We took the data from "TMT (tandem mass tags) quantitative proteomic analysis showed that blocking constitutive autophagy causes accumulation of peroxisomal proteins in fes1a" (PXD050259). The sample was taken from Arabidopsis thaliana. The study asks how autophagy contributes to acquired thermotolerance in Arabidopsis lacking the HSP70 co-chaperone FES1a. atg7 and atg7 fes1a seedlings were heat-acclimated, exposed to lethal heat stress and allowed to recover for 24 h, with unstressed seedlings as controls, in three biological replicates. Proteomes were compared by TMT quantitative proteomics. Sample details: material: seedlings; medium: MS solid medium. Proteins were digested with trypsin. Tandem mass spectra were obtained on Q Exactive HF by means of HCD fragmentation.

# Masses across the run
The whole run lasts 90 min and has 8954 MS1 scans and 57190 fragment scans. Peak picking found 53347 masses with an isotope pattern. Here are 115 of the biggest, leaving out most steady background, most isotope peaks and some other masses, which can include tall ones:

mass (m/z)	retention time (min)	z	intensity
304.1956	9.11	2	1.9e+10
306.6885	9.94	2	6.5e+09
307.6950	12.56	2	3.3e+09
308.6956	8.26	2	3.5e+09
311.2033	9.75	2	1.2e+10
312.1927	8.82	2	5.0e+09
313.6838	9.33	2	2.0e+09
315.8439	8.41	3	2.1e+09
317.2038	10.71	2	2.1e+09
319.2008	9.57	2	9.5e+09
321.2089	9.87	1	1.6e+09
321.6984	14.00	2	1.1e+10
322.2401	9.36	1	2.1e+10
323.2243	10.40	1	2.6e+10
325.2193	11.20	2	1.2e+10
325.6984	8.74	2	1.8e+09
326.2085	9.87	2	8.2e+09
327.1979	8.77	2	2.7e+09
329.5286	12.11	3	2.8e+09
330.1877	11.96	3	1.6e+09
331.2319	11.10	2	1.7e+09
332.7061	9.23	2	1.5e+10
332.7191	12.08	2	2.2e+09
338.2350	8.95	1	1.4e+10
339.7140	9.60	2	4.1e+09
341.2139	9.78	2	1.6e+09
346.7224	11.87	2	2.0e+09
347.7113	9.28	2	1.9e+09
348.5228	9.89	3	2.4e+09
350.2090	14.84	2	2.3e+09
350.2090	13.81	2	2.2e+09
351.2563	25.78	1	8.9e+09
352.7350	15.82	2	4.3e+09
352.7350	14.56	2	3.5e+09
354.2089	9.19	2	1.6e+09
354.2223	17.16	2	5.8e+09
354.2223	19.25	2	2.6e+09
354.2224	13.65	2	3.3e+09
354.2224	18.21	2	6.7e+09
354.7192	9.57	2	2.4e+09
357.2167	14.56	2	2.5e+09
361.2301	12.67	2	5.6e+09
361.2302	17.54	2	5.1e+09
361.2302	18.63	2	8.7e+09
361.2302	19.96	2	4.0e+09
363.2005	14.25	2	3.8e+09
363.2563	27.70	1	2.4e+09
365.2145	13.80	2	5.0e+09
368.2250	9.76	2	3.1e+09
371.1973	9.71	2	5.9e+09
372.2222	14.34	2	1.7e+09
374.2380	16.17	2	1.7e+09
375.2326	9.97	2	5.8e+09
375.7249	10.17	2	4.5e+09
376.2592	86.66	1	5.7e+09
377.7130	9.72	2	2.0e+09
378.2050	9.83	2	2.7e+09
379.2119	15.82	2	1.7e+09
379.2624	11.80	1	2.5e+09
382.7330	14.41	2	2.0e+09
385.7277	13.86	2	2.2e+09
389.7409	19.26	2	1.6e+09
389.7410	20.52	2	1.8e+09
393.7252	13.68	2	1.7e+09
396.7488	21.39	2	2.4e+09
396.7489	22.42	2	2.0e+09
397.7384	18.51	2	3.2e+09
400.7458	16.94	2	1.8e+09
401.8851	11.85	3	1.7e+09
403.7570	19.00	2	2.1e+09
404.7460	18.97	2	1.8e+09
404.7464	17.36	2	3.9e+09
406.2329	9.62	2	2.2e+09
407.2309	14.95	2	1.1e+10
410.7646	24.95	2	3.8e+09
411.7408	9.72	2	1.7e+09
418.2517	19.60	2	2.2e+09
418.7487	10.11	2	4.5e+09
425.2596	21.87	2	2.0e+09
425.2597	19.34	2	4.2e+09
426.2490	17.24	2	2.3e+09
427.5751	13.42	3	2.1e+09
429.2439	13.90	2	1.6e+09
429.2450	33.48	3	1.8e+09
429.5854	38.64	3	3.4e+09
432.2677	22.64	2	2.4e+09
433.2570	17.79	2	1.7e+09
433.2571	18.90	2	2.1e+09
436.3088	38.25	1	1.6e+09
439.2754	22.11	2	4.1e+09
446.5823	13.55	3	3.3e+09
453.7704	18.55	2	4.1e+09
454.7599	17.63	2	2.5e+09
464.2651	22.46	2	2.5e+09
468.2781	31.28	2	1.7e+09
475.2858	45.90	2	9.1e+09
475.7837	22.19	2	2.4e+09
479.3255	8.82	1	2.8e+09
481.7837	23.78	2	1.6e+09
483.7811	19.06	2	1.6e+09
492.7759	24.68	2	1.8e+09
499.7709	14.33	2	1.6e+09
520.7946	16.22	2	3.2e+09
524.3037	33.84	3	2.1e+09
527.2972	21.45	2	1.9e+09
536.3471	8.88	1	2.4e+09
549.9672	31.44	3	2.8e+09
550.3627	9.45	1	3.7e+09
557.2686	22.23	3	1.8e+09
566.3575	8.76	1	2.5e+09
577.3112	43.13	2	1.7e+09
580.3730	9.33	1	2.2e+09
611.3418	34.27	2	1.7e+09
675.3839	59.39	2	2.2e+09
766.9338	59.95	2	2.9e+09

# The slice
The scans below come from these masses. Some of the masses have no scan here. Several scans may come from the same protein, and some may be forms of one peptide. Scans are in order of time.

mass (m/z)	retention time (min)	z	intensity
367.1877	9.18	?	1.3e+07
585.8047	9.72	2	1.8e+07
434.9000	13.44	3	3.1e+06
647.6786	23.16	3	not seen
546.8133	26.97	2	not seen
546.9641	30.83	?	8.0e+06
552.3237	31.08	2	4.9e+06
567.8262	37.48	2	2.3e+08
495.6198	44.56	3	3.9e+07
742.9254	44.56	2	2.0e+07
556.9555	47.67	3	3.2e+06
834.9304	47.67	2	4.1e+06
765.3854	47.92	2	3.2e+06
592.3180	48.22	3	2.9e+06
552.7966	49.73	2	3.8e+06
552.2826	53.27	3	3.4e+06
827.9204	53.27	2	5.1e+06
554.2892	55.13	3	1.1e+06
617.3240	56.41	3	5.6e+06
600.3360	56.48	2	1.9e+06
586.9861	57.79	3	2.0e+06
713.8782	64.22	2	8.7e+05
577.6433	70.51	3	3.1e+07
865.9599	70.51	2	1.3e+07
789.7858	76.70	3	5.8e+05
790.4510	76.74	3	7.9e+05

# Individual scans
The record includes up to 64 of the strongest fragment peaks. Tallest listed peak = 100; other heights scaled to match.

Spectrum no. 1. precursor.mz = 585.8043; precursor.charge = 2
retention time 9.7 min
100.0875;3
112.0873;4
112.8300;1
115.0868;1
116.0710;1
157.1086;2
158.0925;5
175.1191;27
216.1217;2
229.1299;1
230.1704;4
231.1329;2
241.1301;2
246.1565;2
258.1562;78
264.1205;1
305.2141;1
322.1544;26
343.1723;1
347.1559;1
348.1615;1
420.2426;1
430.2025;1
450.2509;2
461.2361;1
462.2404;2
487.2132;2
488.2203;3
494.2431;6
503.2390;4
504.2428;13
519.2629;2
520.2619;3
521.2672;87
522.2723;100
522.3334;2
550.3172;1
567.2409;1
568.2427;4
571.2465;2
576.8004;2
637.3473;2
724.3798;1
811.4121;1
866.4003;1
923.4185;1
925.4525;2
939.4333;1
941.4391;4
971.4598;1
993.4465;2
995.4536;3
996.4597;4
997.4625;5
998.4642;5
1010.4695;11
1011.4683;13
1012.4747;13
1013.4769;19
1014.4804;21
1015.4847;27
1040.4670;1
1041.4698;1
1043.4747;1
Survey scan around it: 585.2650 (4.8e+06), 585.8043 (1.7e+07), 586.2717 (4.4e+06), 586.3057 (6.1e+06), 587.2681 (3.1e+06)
Call: [+304.2071]-GSTSSSNAR
How sure: 0.90
Source protein: Ankyrin repeat family protein (At2g26210, Q8VZ34)
Fragment matches: 175.1191 (y1 +R), 246.1565 (y2 +A), 550.3172 (b3 +[+304.2071]-GST), 637.3473 (b4 +S), 724.3798 (b5 +S), 811.4121 (b6 +S), 925.4525 (b7 +N), 157.1086 (y1-H2O), 158.0925 (y1-NH3), 229.1299 (y2-NH3), 343.1723 (y3-NH3), 430.2025 (y4-NH3), 576.8004 (precursor-H2O++), 112.0873 (imm R-NH3), 305.2141 (whole tag)

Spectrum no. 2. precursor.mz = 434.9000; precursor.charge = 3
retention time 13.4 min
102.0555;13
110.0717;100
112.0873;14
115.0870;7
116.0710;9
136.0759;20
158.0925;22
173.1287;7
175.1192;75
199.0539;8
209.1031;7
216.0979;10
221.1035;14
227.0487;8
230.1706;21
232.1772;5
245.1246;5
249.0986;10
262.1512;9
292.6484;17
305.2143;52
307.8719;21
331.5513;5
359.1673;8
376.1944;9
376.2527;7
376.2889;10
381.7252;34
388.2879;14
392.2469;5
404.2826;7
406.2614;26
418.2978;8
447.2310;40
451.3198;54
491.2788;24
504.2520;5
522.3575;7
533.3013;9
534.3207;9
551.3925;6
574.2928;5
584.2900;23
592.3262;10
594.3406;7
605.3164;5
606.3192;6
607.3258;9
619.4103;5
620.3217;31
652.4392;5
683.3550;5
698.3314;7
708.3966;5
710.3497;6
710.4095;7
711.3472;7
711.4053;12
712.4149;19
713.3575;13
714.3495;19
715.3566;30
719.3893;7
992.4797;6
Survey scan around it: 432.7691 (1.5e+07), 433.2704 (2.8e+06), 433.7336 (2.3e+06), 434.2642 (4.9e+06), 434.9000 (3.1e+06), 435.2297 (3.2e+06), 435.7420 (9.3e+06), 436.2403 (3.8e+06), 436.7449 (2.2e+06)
Call: [+304.2071]-ADEVHANSR
How sure: 0.90
Source protein: Phosphoenolpyruvate carboxylase 1 (PPC1, Q9MAH0)
Fragment matches: 175.1192 (y1 +R), 262.1512 (y2 +S), 376.1944 (y3 +N), 447.2310 (y4 +A), 584.2900 (y5 +H), 292.6484 (y5++), 683.3550 (y6 +V), 376.2527 (b1 +[+304.2071]-A), 491.2788 (b2 +D), 620.3217 (b3 +E), 719.3893 (b4 +V), 158.0925 (y1-NH3), 245.1246 (y2-NH3), 359.1673 (y3-NH3), 592.3262 (a3), 102.0555 (imm E), 110.0717 (imm H), 112.0873 (imm R-NH3), 305.2143 (whole tag)

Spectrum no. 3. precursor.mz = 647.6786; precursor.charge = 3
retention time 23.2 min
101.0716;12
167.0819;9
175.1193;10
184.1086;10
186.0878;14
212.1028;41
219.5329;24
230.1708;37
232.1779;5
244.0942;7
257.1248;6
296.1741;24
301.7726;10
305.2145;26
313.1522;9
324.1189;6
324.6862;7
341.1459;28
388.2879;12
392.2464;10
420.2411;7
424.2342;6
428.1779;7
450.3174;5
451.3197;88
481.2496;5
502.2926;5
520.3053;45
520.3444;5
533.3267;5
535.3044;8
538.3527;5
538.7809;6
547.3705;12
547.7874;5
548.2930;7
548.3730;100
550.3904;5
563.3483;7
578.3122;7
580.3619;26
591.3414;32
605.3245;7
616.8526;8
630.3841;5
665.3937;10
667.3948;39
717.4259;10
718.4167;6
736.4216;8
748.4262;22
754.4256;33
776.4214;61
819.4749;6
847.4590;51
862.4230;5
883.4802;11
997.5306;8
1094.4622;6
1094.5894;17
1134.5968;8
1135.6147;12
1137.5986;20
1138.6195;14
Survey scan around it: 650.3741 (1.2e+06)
Call: [+304.2071]-SQAGQAPNESSEK[+304.2071]
How sure: 0.99
Source protein: DnaJ protein ERDJ3A (ERDJ3A, Q9SR96)
Fragment matches: 451.3197 (y1 +K[+304.2071]), 580.3619 (y2 +E), 667.3948 (y3 +S), 754.4256 (y4 +S), 547.7874 (y7++ +PNE), 392.2464 (b1 +[+304.2071]-S), 520.3053 (b2 +Q), 591.3414 (b3 +A), 776.4214 (b5 +GQ), 847.4590 (b6 +A), 736.4216 (y4-H2O), 538.7809 (y7-H2O++), 502.2926 (b2-H2O), 563.3483 (a3), 748.4262 (a5), 184.1086 (int. PN-CO), 186.0878 (int. GQ), 212.1028 (int. PN), 244.0942 (int. NE), 257.1248 (int. QAG), 341.1459 (int. PNE), 428.1779 (int. PNES), 101.0716 (imm Q), 305.2145 (whole tag)

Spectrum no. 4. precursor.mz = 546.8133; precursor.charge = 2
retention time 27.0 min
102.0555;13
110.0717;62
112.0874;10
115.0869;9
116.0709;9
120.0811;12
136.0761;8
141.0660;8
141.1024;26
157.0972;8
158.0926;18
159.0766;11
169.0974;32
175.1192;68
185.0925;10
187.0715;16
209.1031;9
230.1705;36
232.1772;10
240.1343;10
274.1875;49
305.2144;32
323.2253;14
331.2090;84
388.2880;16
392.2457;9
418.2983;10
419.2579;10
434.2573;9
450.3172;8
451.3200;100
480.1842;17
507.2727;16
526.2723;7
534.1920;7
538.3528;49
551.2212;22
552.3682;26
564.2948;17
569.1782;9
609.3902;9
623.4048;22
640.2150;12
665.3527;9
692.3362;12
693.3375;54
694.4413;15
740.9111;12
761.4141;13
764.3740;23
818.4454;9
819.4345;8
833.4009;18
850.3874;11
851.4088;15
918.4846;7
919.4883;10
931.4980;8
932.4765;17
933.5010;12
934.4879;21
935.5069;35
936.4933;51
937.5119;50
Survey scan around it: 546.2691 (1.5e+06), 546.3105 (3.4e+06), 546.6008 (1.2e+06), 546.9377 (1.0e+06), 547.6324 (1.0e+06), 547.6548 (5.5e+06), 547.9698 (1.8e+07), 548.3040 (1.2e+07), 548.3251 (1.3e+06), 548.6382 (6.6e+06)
Call: [+304.2071]-NLNDGVR isolated at M+1
How sure: 0.95
Source protein: Probable inactive purple acid phosphatase 2 (PAP2, Q9LMG7)
Fragment matches: 175.1192 (y1 +R), 274.1875 (y2 +V), 331.2090 (y3 +G), 419.2579 (b1 +[+304.2071]-N), 761.4141 (b4 +LND), 158.0926 (y1-NH3), 112.0874 (imm R-NH3), 305.2144 (whole tag)

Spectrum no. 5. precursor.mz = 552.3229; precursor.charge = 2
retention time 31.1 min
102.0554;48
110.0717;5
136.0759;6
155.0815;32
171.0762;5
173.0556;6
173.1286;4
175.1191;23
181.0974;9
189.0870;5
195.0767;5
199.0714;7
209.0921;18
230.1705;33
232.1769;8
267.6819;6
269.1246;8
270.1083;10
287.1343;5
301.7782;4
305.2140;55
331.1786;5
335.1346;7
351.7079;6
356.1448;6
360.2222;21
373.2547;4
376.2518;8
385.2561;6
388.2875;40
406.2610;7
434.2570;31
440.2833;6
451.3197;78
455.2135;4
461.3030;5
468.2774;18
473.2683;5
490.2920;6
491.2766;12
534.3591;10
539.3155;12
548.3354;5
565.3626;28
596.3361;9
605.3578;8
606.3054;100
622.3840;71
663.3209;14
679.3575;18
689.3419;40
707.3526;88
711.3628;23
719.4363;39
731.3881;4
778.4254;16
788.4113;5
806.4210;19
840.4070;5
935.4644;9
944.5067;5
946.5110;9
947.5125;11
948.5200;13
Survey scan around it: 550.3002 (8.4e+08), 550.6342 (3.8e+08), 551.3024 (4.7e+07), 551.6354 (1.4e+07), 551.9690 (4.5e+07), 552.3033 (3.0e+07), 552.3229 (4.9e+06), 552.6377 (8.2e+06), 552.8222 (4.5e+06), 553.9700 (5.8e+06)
Call: [+304.2071]-APEEVVR
How sure: 0.75
Source protein: Valyl-tRNA synthetase (AT9943_LOCUS19329, A0A7G2F850), if the peptide is right
Fragment matches: 175.1191 (y1 +R), 373.2547 (y3 +VV), 376.2518 (b1 +[+304.2071]-A), 731.3881 (b4 +PEE), 711.3628 (y6-NH3), 102.0554 (imm E), 305.2140 (whole tag)
Looks chimeric with: [+304.2071]-EGDTVEPGNK[+304.2071] [z=3] - 451.3197 (y1), 491.2766 (b2), 565.3626 (y2), 606.3054 (b3), 622.3840 (y3), 707.3526 (b4), 719.4363 (y4), 806.4210 (b5), 935.4644 (b6)

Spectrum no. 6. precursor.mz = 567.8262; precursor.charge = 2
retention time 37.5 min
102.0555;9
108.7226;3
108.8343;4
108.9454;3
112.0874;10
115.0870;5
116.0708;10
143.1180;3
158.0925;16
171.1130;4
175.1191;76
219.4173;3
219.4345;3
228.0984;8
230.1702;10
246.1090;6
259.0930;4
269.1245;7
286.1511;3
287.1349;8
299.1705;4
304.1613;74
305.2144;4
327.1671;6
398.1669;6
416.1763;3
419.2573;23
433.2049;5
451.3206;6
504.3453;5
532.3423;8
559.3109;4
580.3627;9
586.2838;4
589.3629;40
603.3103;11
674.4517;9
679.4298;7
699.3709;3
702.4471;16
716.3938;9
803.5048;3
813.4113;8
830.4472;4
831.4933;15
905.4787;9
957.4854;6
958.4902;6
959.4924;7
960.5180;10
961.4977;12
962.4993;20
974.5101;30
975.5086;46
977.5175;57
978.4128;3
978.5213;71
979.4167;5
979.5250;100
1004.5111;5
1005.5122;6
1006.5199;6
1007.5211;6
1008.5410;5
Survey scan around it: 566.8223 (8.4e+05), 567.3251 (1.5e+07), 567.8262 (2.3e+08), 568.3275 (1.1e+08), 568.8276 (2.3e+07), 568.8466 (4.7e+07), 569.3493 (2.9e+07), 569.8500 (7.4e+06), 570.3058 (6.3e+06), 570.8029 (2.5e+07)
Call: [+304.2071]-NIGIEER
How sure: 0.98
Source protein: Phosphoenolpyruvate carboxylase 1 (PPC1, Q9MAH0)
Fragment matches: 175.1191 (y1 +R), 304.1613 (y2 +E), 433.2049 (y3 +E), 603.3103 (y5 +GI), 716.3938 (y6 +I), 419.2573 (b1 +[+304.2071]-N), 532.3423 (b2 +I), 589.3629 (b3 +G), 702.4471 (b4 +I), 831.4933 (b5 +E), 158.0925 (y1-NH3), 286.1511 (y2-H2O), 287.1349 (y2-NH3), 416.1763 (y3-NH3), 586.2838 (y5-NH3), 699.3709 (y6-NH3), 504.3453 (a2), 674.4517 (a4), 559.3109 (precursor-NH3++), 102.0555 (imm E), 112.0874 (imm R-NH3), 305.2144 (whole tag)

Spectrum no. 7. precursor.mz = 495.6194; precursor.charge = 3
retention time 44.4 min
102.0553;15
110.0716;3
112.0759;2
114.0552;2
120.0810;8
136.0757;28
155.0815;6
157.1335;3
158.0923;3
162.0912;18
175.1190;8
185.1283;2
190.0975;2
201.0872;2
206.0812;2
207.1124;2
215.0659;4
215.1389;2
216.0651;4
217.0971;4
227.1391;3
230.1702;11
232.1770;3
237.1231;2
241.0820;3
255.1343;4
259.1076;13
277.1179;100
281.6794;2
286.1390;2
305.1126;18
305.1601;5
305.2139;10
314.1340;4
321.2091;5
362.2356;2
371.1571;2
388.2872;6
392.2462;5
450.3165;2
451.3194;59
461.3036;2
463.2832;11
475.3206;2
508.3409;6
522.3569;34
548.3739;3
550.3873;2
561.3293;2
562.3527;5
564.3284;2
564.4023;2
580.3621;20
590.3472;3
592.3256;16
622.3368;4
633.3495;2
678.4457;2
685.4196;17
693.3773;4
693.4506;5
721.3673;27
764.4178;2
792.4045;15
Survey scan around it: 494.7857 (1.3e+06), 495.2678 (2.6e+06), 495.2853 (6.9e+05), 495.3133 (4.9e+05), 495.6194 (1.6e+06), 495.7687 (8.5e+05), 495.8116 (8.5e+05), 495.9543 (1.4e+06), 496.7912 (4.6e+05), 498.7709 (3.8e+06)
Call: [+304.2071]-SAEEALEK[+304.2071]
How sure: 0.99
Source protein: Valyl-tRNA synthetase (AT9943_LOCUS19329, A0A7G2F850)
Fragment matches: 451.3194 (y1 +K[+304.2071]), 580.3621 (y2 +E), 693.4506 (y3 +L), 392.2462 (b1 +[+304.2071]-S), 463.2832 (b2 +A), 592.3256 (b3 +E), 721.3673 (b4 +E), 792.4045 (b5 +A), 562.3527 (y2-H2O), 281.6794 (y2-H2O++), 564.3284 (a3), 693.3773 (a4), 102.0553 (imm E), 305.2139 (whole tag)

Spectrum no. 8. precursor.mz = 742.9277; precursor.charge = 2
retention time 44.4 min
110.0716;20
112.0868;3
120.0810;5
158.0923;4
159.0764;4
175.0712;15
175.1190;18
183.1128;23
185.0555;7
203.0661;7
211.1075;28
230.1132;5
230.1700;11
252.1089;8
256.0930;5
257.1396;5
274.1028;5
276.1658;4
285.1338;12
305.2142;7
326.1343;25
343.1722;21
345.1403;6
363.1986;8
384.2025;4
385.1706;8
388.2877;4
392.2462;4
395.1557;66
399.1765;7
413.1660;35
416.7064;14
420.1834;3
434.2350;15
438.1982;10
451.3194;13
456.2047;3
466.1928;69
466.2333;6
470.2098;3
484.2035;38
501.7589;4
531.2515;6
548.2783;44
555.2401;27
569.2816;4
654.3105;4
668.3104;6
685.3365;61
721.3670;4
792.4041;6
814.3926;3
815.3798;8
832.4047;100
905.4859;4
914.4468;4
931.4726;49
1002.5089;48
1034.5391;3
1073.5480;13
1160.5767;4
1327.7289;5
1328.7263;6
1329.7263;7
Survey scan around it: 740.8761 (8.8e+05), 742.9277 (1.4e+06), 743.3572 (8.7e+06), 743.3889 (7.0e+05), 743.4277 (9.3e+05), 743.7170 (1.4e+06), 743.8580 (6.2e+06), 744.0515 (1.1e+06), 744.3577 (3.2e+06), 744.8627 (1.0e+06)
The same neutral mass as scan 7, at another charge and at about the same time. The peaks in common include that scan's b1, b4, b5 and y1.
Call: [+304.2071]-SAEEALEK[+304.2071]
How sure: 0.90
Source protein: Valyl-tRNA synthetase (AT9943_LOCUS19329, A0A7G2F850)
Fragment matches: 451.3194 (y1 +K[+304.2071]), 392.2462 (b1 +[+304.2071]-S), 721.3670 (b4 +AEE), 792.4041 (b5 +A), 905.4859 (b6 +L), 1034.5391 (b7 +E), 305.2142 (whole tag)

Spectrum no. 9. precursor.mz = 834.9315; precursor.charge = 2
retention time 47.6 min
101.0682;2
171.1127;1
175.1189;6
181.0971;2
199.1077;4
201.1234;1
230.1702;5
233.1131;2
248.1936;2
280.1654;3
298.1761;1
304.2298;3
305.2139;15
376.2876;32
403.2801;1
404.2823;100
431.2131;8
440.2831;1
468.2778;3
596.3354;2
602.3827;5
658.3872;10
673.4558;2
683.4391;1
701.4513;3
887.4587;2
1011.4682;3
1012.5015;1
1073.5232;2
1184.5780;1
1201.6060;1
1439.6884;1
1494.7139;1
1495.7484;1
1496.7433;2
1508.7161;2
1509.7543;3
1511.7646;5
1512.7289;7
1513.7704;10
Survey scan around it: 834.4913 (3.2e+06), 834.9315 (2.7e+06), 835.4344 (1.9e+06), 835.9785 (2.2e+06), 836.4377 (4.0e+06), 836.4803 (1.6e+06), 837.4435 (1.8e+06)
Call: [+304.2071]-YQGENDLQLER
How sure: 0.90
Source protein: Tubulin beta-8 chain (TUBB8, P29516)
Fragment matches: 175.1189 (y1 +R), 658.3872 (y5), 887.4587 (y7 +ND), 1073.5232 (y9 +GE), 468.2778 (b1 +[+304.2071]-Y), 596.3354 (b2 +Q), 1011.4682 (b6), 440.2831 (a1), 305.2139 (whole tag)

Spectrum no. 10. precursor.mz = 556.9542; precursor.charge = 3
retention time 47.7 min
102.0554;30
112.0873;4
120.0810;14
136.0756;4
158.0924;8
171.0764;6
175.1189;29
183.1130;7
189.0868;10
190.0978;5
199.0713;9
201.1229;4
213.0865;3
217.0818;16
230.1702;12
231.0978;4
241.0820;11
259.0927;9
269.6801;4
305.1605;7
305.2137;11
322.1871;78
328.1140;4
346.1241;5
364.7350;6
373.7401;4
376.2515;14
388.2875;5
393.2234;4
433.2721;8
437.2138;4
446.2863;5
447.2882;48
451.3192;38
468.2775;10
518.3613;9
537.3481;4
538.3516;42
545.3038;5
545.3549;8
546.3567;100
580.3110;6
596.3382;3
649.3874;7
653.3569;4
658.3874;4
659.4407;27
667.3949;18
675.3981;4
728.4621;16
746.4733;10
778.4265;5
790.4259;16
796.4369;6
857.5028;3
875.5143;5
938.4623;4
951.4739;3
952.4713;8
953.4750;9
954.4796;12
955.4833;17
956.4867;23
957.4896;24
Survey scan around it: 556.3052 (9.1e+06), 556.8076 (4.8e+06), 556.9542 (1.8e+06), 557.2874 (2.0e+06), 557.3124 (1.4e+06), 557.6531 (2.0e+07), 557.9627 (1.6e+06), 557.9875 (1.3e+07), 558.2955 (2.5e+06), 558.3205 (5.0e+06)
Same neutral mass as scan 9, in a different charge state and at about the same time. Shared peaks include that scan's b1, b2, y1 and y5.
Call: [+304.2071]-YQGENDLQLER
How sure: 0.90
Source protein: Tubulin beta-8 chain (TUBB8, P29516)
Fragment matches: 175.1189 (y1 +R), 545.3038 (y4 +QLE), 658.3874 (y5 +L), 468.2775 (b1 +[+304.2071]-Y), 596.3382 (b2 +Q), 653.3569 (b3 +G), 158.0924 (y1-NH3), 102.0554 (imm E), 112.0873 (imm R-NH3), 136.0756 (imm Y), 305.2137 (whole tag)
Looks chimeric with: [+304.2071]-AAVISEEESK[+304.2071] [z=3] - 447.2882 (b2), 451.3192 (y1), 538.3516 (y2), 546.3567 (b3), 659.4407 (b4), 667.3949 (y3), 746.4733 (b5), 796.4369 (y4), 875.5143 (b6)

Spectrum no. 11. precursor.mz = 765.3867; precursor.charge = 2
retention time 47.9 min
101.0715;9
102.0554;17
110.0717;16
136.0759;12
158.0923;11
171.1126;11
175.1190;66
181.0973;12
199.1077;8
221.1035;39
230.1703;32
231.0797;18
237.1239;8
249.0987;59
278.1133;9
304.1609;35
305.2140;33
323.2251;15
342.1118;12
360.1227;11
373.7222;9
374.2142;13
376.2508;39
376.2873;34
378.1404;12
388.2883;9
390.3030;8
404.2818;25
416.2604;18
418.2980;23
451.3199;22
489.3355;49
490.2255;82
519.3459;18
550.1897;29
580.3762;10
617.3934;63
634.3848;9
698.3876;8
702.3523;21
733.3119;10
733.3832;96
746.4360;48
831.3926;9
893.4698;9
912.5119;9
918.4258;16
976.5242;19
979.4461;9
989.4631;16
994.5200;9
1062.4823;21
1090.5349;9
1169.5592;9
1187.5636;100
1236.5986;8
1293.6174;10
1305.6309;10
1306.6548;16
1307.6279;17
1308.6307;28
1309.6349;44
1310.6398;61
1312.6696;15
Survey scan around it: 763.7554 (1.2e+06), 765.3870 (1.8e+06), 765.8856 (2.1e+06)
Call: [+304.2071]-VM[+15.9949]FVAGDGEER
How sure: 0.99
Source protein: Probable inactive purple acid phosphatase 2 (PAP2, Q9LMG7)
Fragment matches: 175.1190 (y1 +R), 304.1609 (y2 +E), 490.2255 (y4 +GE), 733.3119 (y7 +AGD), 979.4461 (y9 +FV), 404.2818 (b1 +[+304.2071]-V), 698.3876 (b3 +M[+15.9949]F), 158.0923 (y1-NH3), 1062.4823 (y10-CH4SO), 634.3848 (b3-CH4SO), 376.2873 (a1), 733.3832 (precursor-CH4SO++), 102.0554 (imm E), 305.2140 (whole tag)

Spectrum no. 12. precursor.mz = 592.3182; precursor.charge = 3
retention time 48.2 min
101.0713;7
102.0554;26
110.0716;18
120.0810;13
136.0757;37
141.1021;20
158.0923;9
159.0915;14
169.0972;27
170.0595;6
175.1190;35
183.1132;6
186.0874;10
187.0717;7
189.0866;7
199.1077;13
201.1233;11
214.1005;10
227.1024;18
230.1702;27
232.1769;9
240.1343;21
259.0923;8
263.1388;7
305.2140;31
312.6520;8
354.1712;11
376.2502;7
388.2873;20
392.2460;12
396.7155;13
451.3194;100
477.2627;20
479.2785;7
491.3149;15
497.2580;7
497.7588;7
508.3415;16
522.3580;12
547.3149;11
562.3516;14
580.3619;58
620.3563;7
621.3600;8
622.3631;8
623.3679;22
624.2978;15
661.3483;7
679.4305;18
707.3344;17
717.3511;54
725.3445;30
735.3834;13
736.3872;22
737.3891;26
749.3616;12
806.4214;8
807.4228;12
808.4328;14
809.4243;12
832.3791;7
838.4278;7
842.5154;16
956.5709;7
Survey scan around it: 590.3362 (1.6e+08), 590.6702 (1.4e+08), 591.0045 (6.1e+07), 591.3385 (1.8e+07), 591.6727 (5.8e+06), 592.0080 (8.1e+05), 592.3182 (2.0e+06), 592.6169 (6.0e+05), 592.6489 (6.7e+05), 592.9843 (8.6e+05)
Call: [+304.2071]-GDM[+15.9949]TIEEVEK[+304.2071]
How sure: 0.99
Source protein: DnaJ protein ERDJ3A (ERDJ3A, Q9SR96)
Fragment matches: 451.3194 (y1 +K[+304.2071]), 580.3619 (y2 +E), 679.4305 (y3 +V), 477.2627 (b2 +[+304.2071]-GD), 624.2978 (b3 +M[+15.9949]), 725.3445 (b4 +T), 838.4278 (b5 +I), 562.3516 (y2-H2O), 661.3483 (b4-CH4SO), 707.3344 (b4-H2O), 102.0554 (imm E), 305.2140 (whole tag)

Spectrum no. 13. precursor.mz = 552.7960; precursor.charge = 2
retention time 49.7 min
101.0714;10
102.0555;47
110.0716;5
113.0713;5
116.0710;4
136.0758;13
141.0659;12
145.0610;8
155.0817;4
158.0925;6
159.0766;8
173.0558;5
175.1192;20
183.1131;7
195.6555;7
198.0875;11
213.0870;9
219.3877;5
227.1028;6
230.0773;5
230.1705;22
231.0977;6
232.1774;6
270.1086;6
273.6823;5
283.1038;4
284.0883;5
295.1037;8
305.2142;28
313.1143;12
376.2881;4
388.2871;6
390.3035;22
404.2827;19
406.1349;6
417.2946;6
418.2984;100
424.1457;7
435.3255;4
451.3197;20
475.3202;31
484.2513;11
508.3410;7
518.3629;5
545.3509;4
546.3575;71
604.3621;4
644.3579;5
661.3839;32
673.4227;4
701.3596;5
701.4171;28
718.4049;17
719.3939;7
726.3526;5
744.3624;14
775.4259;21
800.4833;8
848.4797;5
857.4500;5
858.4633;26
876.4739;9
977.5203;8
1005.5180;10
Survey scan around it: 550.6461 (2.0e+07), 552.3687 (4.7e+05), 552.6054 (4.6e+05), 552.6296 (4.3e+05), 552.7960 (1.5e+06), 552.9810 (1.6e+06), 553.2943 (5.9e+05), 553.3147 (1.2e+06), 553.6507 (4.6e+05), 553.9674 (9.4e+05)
Call: unknown

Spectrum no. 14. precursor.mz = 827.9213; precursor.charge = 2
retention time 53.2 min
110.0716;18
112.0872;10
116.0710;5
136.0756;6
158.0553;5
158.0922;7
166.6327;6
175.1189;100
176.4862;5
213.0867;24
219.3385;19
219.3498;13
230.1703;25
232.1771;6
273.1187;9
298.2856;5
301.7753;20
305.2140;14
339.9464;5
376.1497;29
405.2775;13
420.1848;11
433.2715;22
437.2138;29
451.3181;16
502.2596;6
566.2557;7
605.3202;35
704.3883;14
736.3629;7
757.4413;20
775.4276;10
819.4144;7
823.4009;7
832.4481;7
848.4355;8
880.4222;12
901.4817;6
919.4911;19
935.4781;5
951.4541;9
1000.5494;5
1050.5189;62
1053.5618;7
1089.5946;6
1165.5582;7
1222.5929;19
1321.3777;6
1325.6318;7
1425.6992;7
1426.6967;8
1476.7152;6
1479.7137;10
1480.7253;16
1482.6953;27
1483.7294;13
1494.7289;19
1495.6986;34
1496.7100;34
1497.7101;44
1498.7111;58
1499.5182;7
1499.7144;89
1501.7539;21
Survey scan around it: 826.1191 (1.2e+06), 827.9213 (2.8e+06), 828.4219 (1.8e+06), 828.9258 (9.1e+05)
Call: [+304.2071]-QGDVAGSVAEFDR
How sure: 0.99
Source protein: At3g05625 (At3g05625, Q8GUK5)
Fragment matches: 175.1189 (y1 +R), 437.2138 (y3 +FD), 566.2557 (y4 +E), 736.3629 (y6 +VA), 823.4009 (y7 +S), 880.4222 (y8 +G), 951.4541 (y9 +A), 1050.5189 (y10 +V), 1165.5582 (y11 +D), 1222.5929 (y12 +G), 433.2715 (b1 +[+304.2071]-Q), 605.3202 (b3 +GD), 704.3883 (b4 +V), 775.4276 (b5 +A), 832.4481 (b6 +G), 919.4911 (b7 +S), 1089.5946 (b9 +VA), 1480.7253 (b12 +EFD), 158.0922 (y1-NH3), 273.1187 (y2-NH3), 420.1848 (y3-NH3), 901.4817 (b7-H2O), 1000.5494 (b8-H2O), 405.2775 (a1), 819.4144 (precursor-NH3++), 112.0872 (imm R-NH3), 305.2140 (whole tag)

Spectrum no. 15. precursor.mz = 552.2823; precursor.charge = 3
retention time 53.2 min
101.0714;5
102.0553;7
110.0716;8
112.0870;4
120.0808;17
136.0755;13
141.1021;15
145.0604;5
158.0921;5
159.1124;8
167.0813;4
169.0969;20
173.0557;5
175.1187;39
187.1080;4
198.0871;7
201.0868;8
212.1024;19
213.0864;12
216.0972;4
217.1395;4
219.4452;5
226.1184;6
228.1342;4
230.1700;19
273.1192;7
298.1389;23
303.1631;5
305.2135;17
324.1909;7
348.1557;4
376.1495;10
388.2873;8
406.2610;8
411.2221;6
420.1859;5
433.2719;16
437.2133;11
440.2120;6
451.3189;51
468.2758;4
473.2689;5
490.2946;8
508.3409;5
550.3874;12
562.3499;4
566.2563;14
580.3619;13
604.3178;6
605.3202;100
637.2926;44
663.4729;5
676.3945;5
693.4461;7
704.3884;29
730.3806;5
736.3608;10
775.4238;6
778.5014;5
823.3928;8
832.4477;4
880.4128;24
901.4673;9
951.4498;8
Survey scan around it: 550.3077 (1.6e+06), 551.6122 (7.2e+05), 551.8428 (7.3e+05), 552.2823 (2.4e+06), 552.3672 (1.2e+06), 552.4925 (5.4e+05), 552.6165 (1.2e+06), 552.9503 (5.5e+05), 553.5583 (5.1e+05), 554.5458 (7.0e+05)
The same neutral mass as scan 14, at another charge and at about the same time. Shared peaks include scan 14's b6, y1, y3, y4, y6, y7, y8 and y9.
Call: [+304.2071]-QGDVAGSVAEFDR
How sure: 0.99
Source protein: At3g05625 (At3g05625, Q8GUK5)
Fragment matches: 175.1187 (y1 +R), 437.2133 (y3 +FD), 566.2563 (y4 +E), 637.2926 (y5 +A), 736.3608 (y6 +V), 823.3928 (y7 +S), 880.4128 (y8 +G), 951.4498 (y9 +A), 433.2719 (b1 +[+304.2071]-Q), 490.2946 (b2 +G), 605.3202 (b3 +D), 704.3884 (b4 +V), 775.4238 (b5 +A), 832.4477 (b6 +G), 158.0921 (y1-NH3), 273.1192 (y2-NH3), 420.1859 (y3-NH3), 473.2689 (b2-NH3), 901.4673 (b7-H2O), 676.3945 (a4), 145.0604 (int. GS), 159.1124 (int. SV-CO), 169.0969 (int. SV-H2O), 173.0557 (int. GD), 187.1080 (int. SV), 198.0871 (int. AGS-H2O), 201.0868 (int. AE), 216.0972 (int. AGS), 228.1342 (int. VAG), 348.1557 (int. AEF), 101.0714 (imm Q), 102.0553 (imm E), 112.0870 (imm R-NH3), 120.0808 (imm F), 305.2135 (whole tag)

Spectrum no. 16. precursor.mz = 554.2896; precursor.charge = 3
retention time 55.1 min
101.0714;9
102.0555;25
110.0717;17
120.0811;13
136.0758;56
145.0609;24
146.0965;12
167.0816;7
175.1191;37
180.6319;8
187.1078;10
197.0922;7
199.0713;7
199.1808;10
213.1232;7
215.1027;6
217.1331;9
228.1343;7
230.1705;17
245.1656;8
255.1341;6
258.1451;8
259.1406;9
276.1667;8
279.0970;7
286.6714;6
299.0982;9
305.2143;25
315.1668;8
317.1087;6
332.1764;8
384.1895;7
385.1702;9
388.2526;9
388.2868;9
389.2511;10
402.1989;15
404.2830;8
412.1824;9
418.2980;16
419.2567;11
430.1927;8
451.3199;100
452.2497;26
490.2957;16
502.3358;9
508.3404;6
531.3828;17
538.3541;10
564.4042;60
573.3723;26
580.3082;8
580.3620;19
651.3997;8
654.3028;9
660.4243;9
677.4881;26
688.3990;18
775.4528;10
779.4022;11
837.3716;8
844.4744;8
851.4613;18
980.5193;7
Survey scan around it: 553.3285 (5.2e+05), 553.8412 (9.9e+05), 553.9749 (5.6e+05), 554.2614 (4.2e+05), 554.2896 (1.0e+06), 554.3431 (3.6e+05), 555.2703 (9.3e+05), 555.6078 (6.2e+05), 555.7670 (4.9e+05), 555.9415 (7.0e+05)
Call: [+304.2071]-M[+15.9949]QTEYDALITR
How sure: 0.99
Source protein: Valyl-tRNA synthetase (AT9943_LOCUS19329, A0A7G2F850)
Fragment matches: 175.1191 (y1 +R), 276.1667 (y2 +T), 389.2511 (y3 +I), 502.3358 (y4 +L), 573.3723 (y5 +A), 688.3990 (y6 +D), 851.4613 (y7 +Y), 452.2497 (b1 +[+304.2071]-M[+15.9949]), 580.3082 (b2 +Q), 259.1406 (y2-NH3), 101.0714 (imm Q), 102.0555 (imm E), 136.0758 (imm Y), 305.2143 (whole tag)

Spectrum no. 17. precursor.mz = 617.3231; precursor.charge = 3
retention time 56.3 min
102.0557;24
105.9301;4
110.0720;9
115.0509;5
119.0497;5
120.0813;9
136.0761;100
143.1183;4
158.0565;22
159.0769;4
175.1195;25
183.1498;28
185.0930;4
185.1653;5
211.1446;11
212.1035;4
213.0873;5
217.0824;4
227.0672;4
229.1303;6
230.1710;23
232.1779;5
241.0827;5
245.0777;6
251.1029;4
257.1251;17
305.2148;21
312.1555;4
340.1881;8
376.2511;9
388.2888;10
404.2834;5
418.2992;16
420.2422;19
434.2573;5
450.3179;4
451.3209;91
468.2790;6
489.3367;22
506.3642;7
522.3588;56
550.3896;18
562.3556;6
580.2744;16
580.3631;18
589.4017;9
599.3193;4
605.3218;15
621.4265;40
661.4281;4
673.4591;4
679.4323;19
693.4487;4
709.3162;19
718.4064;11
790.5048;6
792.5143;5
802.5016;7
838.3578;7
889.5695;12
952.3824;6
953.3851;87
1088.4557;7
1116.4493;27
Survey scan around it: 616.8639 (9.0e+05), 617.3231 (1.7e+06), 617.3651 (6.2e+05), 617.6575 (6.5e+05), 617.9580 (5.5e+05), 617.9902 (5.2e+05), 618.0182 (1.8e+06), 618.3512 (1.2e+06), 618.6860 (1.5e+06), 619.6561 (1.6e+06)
Call: [+304.2071]-DC[+57.0215]EEDYIVAK[+304.2071]
How sure: 0.99
Source protein: Valyl-tRNA synthetase (AT9943_LOCUS19329, A0A7G2F850)
Fragment matches: 451.3209 (y1 +K[+304.2071]), 522.3588 (y2 +A), 621.4265 (y3 +V), 420.2422 (b1 +[+304.2071]-D), 580.2744 (b2 +C[+57.0215]), 709.3162 (b3 +E), 838.3578 (b4 +E), 953.3851 (b5 +D), 1116.4493 (b6 +Y), 1088.4557 (a6), 217.0824 (int. ED-CO), 227.0672 (int. ED-H2O), 245.0777 (int. ED), 102.0557 (imm E), 136.0761 (imm Y), 305.2148 (whole tag)

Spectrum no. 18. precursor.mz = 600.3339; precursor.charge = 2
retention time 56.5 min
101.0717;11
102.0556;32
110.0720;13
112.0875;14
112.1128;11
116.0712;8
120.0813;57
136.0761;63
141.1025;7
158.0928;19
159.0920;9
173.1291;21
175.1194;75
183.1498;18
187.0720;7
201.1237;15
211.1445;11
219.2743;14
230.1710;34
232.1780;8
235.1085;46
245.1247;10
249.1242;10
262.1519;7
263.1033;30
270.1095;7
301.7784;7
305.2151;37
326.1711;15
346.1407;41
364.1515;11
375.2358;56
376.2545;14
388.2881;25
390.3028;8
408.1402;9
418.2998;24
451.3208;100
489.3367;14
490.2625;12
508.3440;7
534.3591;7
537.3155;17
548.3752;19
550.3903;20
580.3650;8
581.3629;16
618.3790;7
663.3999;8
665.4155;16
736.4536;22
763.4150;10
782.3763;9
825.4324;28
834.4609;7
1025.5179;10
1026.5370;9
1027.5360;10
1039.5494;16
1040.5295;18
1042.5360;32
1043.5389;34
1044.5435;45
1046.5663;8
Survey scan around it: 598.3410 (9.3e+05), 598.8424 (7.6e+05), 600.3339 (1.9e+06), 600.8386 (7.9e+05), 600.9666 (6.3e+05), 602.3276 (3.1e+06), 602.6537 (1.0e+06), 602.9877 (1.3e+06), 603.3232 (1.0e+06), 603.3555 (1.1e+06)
Call: [+304.2071]-LYEDLSR
How sure: 0.99
Source protein: G patch domain-containing protein TGH (TGH, Q8GXN9)
Fragment matches: 175.1194 (y1 +R), 262.1519 (y2 +S), 375.2358 (y3 +L), 490.2625 (y4 +D), 782.3763 (y6 +YE), 418.2998 (b1 +[+304.2071]-L), 581.3629 (b2 +Y), 825.4324 (b4 +ED), 158.0928 (y1-NH3), 245.1247 (y2-NH3), 390.3028 (a1), 408.1402 (int. YED), 102.0556 (imm E), 112.0875 (imm R-NH3), 136.0761 (imm Y), 305.2151 (whole tag)

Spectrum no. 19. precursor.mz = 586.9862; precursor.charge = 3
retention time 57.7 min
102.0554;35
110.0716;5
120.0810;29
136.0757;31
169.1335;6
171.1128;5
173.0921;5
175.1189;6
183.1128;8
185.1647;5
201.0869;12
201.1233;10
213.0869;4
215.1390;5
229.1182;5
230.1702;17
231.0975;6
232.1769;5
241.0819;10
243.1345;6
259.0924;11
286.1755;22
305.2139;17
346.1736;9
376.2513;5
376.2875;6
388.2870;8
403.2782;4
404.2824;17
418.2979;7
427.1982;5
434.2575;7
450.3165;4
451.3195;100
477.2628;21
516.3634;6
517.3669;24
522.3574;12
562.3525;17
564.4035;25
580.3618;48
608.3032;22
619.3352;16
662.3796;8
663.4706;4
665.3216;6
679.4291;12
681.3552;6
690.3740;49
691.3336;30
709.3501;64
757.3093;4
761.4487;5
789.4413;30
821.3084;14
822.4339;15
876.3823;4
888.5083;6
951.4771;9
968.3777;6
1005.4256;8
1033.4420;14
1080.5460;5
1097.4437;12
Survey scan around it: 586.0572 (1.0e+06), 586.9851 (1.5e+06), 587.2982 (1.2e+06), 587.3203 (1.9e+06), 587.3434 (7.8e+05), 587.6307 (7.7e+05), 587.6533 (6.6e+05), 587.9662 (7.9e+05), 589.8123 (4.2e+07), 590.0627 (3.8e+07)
Against scan 12, this peptide measures about 16.00 Da lighter. Shared peaks include that scan's b2, y1, y2 and y3. Moved by the same mass: that scan's b3 to 608.3032, b4 to 709.3501, b5 to 822.4339.
Call: [+304.2071]-GDMTIEEVEK[+304.2071]
How sure: 0.99
Source protein: DnaJ protein ERDJ3A (ERDJ3A, Q9SR96)
Fragment matches: 451.3195 (y1 +K[+304.2071]), 580.3618 (y2 +E), 679.4291 (y3 +V), 477.2628 (b2 +[+304.2071]-GD), 608.3032 (b3 +M), 709.3501 (b4 +T), 822.4339 (b5 +I), 951.4771 (b6 +E), 562.3525 (y2-H2O), 691.3336 (b4-H2O), 681.3552 (a4), 102.0554 (imm E), 305.2139 (whole tag)

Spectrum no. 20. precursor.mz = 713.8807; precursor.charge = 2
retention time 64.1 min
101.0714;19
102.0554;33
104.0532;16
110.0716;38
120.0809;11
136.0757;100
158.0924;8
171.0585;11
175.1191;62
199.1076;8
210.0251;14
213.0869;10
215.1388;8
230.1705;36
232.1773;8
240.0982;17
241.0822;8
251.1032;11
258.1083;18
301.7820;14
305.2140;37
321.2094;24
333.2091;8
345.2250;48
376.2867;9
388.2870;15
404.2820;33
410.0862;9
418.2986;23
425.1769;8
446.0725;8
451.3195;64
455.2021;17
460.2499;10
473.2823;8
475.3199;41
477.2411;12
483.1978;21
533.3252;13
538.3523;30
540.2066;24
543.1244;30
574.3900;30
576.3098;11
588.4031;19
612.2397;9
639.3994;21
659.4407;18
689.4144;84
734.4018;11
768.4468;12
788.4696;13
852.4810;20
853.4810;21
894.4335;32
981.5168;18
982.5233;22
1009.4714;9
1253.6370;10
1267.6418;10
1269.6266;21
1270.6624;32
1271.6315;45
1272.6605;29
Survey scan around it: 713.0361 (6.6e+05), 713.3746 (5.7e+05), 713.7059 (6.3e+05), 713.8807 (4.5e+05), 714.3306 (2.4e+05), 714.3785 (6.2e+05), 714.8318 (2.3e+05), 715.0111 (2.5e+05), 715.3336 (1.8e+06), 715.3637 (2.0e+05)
Call: [+304.2071]-LDFSAEDAVR
How sure: 0.99
Source protein: Uncharacterized protein (At2g25605, A0A178VXZ8)
Fragment matches: 175.1191 (y1 +R), 345.2250 (y3 +AV), 460.2499 (y4 +D), 894.4335 (y8), 418.2986 (b1 +[+304.2071]-L), 533.3252 (b2 +D), 158.0924 (y1-NH3), 102.0554 (imm E), 120.0809 (imm F), 305.2140 (whole tag)

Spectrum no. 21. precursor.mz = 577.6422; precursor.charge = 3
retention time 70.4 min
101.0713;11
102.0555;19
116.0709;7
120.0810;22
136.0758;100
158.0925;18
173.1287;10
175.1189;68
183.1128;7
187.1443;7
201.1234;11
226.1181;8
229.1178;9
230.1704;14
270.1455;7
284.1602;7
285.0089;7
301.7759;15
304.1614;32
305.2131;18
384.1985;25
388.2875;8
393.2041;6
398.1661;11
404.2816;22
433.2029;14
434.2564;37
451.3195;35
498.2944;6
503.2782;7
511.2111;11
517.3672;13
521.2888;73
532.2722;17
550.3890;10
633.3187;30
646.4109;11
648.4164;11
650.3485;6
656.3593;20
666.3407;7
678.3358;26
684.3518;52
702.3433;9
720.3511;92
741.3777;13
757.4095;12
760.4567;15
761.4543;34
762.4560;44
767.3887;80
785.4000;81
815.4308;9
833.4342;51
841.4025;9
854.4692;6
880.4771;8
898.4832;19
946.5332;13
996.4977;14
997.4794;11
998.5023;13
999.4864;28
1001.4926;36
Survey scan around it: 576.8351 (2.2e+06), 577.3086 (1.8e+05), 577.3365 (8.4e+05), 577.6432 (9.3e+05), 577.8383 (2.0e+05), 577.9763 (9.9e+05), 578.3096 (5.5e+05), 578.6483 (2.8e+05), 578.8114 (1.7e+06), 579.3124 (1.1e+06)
Call: [+304.2071]-ESYTILSTVEER
How sure: 0.99
Source protein: non-specific serine/threonine protein kinase (AT9943_LOCUS19735, A0A7G2FA97)
Fragment matches: 175.1189 (y1 +R), 304.1614 (y2 +E), 433.2029 (y3 +E), 532.2722 (y4 +V), 633.3187 (y5 +T), 720.3511 (y6 +S), 833.4342 (y7 +L), 434.2564 (b1 +[+304.2071]-E), 521.2888 (b2 +S), 684.3518 (b3 +Y), 785.4000 (b4 +T), 898.4832 (b5 +I), 158.0925 (y1-NH3), 702.3433 (y6-H2O), 815.4308 (y7-H2O), 503.2782 (b2-H2O), 666.3407 (b3-H2O), 767.3887 (b4-H2O), 880.4771 (b5-H2O), 656.3593 (a3), 757.4095 (a4), 173.1287 (int. LS-CO), 183.1128 (int. LS-H2O), 201.1234 (int. LS), 229.1178 (int. VE), 102.0555 (imm E), 136.0758 (imm Y), 305.2131 (whole tag)

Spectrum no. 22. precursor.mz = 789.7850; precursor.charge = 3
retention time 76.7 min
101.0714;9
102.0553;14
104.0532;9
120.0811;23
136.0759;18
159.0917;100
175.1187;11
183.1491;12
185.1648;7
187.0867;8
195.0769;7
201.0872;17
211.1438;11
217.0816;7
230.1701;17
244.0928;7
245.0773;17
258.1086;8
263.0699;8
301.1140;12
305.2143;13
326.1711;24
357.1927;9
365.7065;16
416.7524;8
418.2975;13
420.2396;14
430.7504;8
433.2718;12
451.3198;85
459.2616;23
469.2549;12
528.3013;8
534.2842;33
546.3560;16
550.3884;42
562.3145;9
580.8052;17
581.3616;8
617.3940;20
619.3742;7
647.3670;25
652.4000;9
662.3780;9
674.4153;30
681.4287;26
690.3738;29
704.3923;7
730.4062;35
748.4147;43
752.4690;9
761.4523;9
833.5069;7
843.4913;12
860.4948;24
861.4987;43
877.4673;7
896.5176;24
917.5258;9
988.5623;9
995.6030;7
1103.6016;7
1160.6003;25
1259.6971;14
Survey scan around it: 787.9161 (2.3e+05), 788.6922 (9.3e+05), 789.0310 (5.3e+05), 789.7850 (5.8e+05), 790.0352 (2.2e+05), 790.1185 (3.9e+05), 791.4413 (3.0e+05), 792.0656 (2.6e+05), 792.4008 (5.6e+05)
Call: [+304.2071]-QIAGWGADGVIVGSAMVK[+304.2071]
How sure: 0.99
Source protein: Tryptophan synthase alpha chain, chloroplastic (TSA1, Q42529)
Fragment matches: 451.3198 (y1 +K[+304.2071]), 550.3884 (y2 +V), 681.4287 (y3 +M), 752.4690 (y4 +A), 896.5176 (y6 +GS), 433.2718 (b1 +[+304.2071]-Q), 546.3560 (b2 +I), 617.3940 (b3 +A), 674.4153 (b4 +G), 860.4948 (b5 +W), 917.5258 (b6 +G), 988.5623 (b7 +A), 1160.6003 (b9 +DG), 244.0928 (int. GAD), 301.1140 (int. GADG), 101.0714 (imm Q), 104.0532 (imm M), 159.0917 (imm W), 305.2143 (whole tag)

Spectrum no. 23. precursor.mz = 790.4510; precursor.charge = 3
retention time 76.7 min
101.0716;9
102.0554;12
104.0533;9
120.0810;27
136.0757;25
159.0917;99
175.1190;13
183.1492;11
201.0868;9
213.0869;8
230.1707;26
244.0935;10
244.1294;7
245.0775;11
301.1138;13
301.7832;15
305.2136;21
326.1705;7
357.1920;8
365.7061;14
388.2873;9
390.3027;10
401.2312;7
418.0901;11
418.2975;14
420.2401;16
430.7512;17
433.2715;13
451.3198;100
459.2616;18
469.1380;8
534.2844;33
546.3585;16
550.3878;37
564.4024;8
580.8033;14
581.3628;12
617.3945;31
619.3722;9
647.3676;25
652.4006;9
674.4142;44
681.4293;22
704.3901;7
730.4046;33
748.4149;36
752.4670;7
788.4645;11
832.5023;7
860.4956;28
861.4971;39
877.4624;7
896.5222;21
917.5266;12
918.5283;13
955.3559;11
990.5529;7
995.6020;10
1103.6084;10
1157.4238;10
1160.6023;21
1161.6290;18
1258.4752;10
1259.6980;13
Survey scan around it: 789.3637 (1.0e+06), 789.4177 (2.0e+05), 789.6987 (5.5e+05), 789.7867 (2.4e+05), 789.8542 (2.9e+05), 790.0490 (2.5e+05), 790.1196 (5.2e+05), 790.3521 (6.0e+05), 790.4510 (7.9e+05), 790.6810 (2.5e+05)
Call: [+304.2071]-QIAGWGADGVIVGSAMVK[+304.2071] isolated at M+2
How sure: 0.99
Source protein: Tryptophan synthase alpha chain, chloroplastic (TSA1, Q42529)
Fragment matches: 451.3198 (y1 +K[+304.2071]), 550.3878 (y2 +V), 681.4293 (y3 +M), 752.4670 (y4 +A), 896.5222 (y6 +GS), 433.2715 (b1 +[+304.2071]-Q), 546.3585 (b2 +I), 617.3945 (b3 +A), 674.4142 (b4 +G), 860.4956 (b5 +W), 917.5266 (b6 +G), 1160.6023 (b9 +ADG), 832.5023 (a5), 244.0935 (int. GAD), 244.1294 (int. VGS), 301.1138 (int. GADG), 101.0716 (imm Q), 104.0533 (imm M), 159.0917 (imm W), 305.2136 (whole tag), 861.4971 (b5 isotope), 918.5283 (b6 isotope)

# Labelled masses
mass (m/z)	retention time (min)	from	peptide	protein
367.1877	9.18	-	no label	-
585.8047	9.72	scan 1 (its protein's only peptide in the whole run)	[+304.2071]-GSTSSSNAR	Ankyrin repeat family protein (Q8VZ34) (rests on one peptide)
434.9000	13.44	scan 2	[+304.2071]-ADEVHANSR	PPC1
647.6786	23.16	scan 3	[+304.2071]-SQAGQAPNESSEK[+304.2071]	ERDJ3A
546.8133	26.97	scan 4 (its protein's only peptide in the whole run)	[+304.2071]-NLNDGVR isolated at M+1	PAP2 (rests on one peptide)
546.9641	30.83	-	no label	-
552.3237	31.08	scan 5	[+304.2071]-APEEVVR (uncertain)	Valyl-tRNA synthetase (A0A7G2F850), if the peptide is right
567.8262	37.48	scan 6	[+304.2071]-NIGIEER	PPC1
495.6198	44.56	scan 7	[+304.2071]-SAEEALEK[+304.2071]	Valyl-tRNA synthetase (A0A7G2F850)
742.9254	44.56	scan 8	[+304.2071]-SAEEALEK[+304.2071]	Valyl-tRNA synthetase (A0A7G2F850)
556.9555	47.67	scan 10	[+304.2071]-YQGENDLQLER	TUBB8
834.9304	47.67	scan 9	[+304.2071]-YQGENDLQLER	TUBB8
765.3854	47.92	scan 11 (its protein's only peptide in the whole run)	[+304.2071]-VM[+15.9949]FVAGDGEER	PAP2 (rests on one peptide)
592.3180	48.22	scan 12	[+304.2071]-GDM[+15.9949]TIEEVEK[+304.2071]	ERDJ3A
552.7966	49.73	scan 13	no label	-
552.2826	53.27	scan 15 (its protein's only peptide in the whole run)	[+304.2071]-QGDVAGSVAEFDR	At3g05625 (Q8GUK5) (rests on one peptide)
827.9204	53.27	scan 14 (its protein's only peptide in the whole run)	[+304.2071]-QGDVAGSVAEFDR	At3g05625 (Q8GUK5) (rests on one peptide)
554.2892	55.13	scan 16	[+304.2071]-M[+15.9949]QTEYDALITR	Valyl-tRNA synthetase (A0A7G2F850)
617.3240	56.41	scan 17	[+304.2071]-DC[+57.0215]EEDYIVAK[+304.2071]	Valyl-tRNA synthetase (A0A7G2F850)
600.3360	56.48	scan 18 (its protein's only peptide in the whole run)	[+304.2071]-LYEDLSR	TGH (rests on one peptide)
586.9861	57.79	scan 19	[+304.2071]-GDMTIEEVEK[+304.2071]	ERDJ3A
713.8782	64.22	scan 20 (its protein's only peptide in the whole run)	[+304.2071]-LDFSAEDAVR	Uncharacterized protein (A0A178VXZ8) (rests on one peptide)
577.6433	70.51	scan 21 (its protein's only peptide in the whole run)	[+304.2071]-ESYTILSTVEER	non-specific serine/threonine protein kinase (A0A7G2FA97) (rests on one peptide)
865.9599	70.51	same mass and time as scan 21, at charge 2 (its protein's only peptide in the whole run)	[+304.2071]-ESYTILSTVEER	non-specific serine/threonine protein kinase (A0A7G2FA97) (rests on one peptide)
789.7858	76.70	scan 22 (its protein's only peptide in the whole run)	[+304.2071]-QIAGWGADGVIVGSAMVK[+304.2071]	TSA1 (rests on one peptide)
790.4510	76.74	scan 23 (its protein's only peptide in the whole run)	[+304.2071]-QIAGWGADGVIVGSAMVK[+304.2071] isolated at M+2	TSA1 (rests on one peptide)

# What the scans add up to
- Scans 2 and 6: 2 peptides of Phosphoenolpyruvate carboxylase 1 (PPC1, Q9MAH0). These scans cover residues 265-271 and 339-347 of its 967 residues.
- Scans 3, 12 and 19: 2 peptides of DnaJ protein ERDJ3A (ERDJ3A, Q9SR96). These scans cover residues 424-436 and 541-550 of its 572 residues.
- Scans 4 and 11: 2 peptides of Probable inactive purple acid phosphatase 2 (PAP2, Q9LMG7). These scans cover residues 161-171 and 222-228 of its 656 residues.
- Scans 7, 8, 16 and 17: 3 peptides of Valyl-tRNA synthetase (AT9943_LOCUS19329, A0A7G2F850). These scans cover residues 1274-1291 and 1703-1713 of its 2462 residues. Scan 5 may belong here too.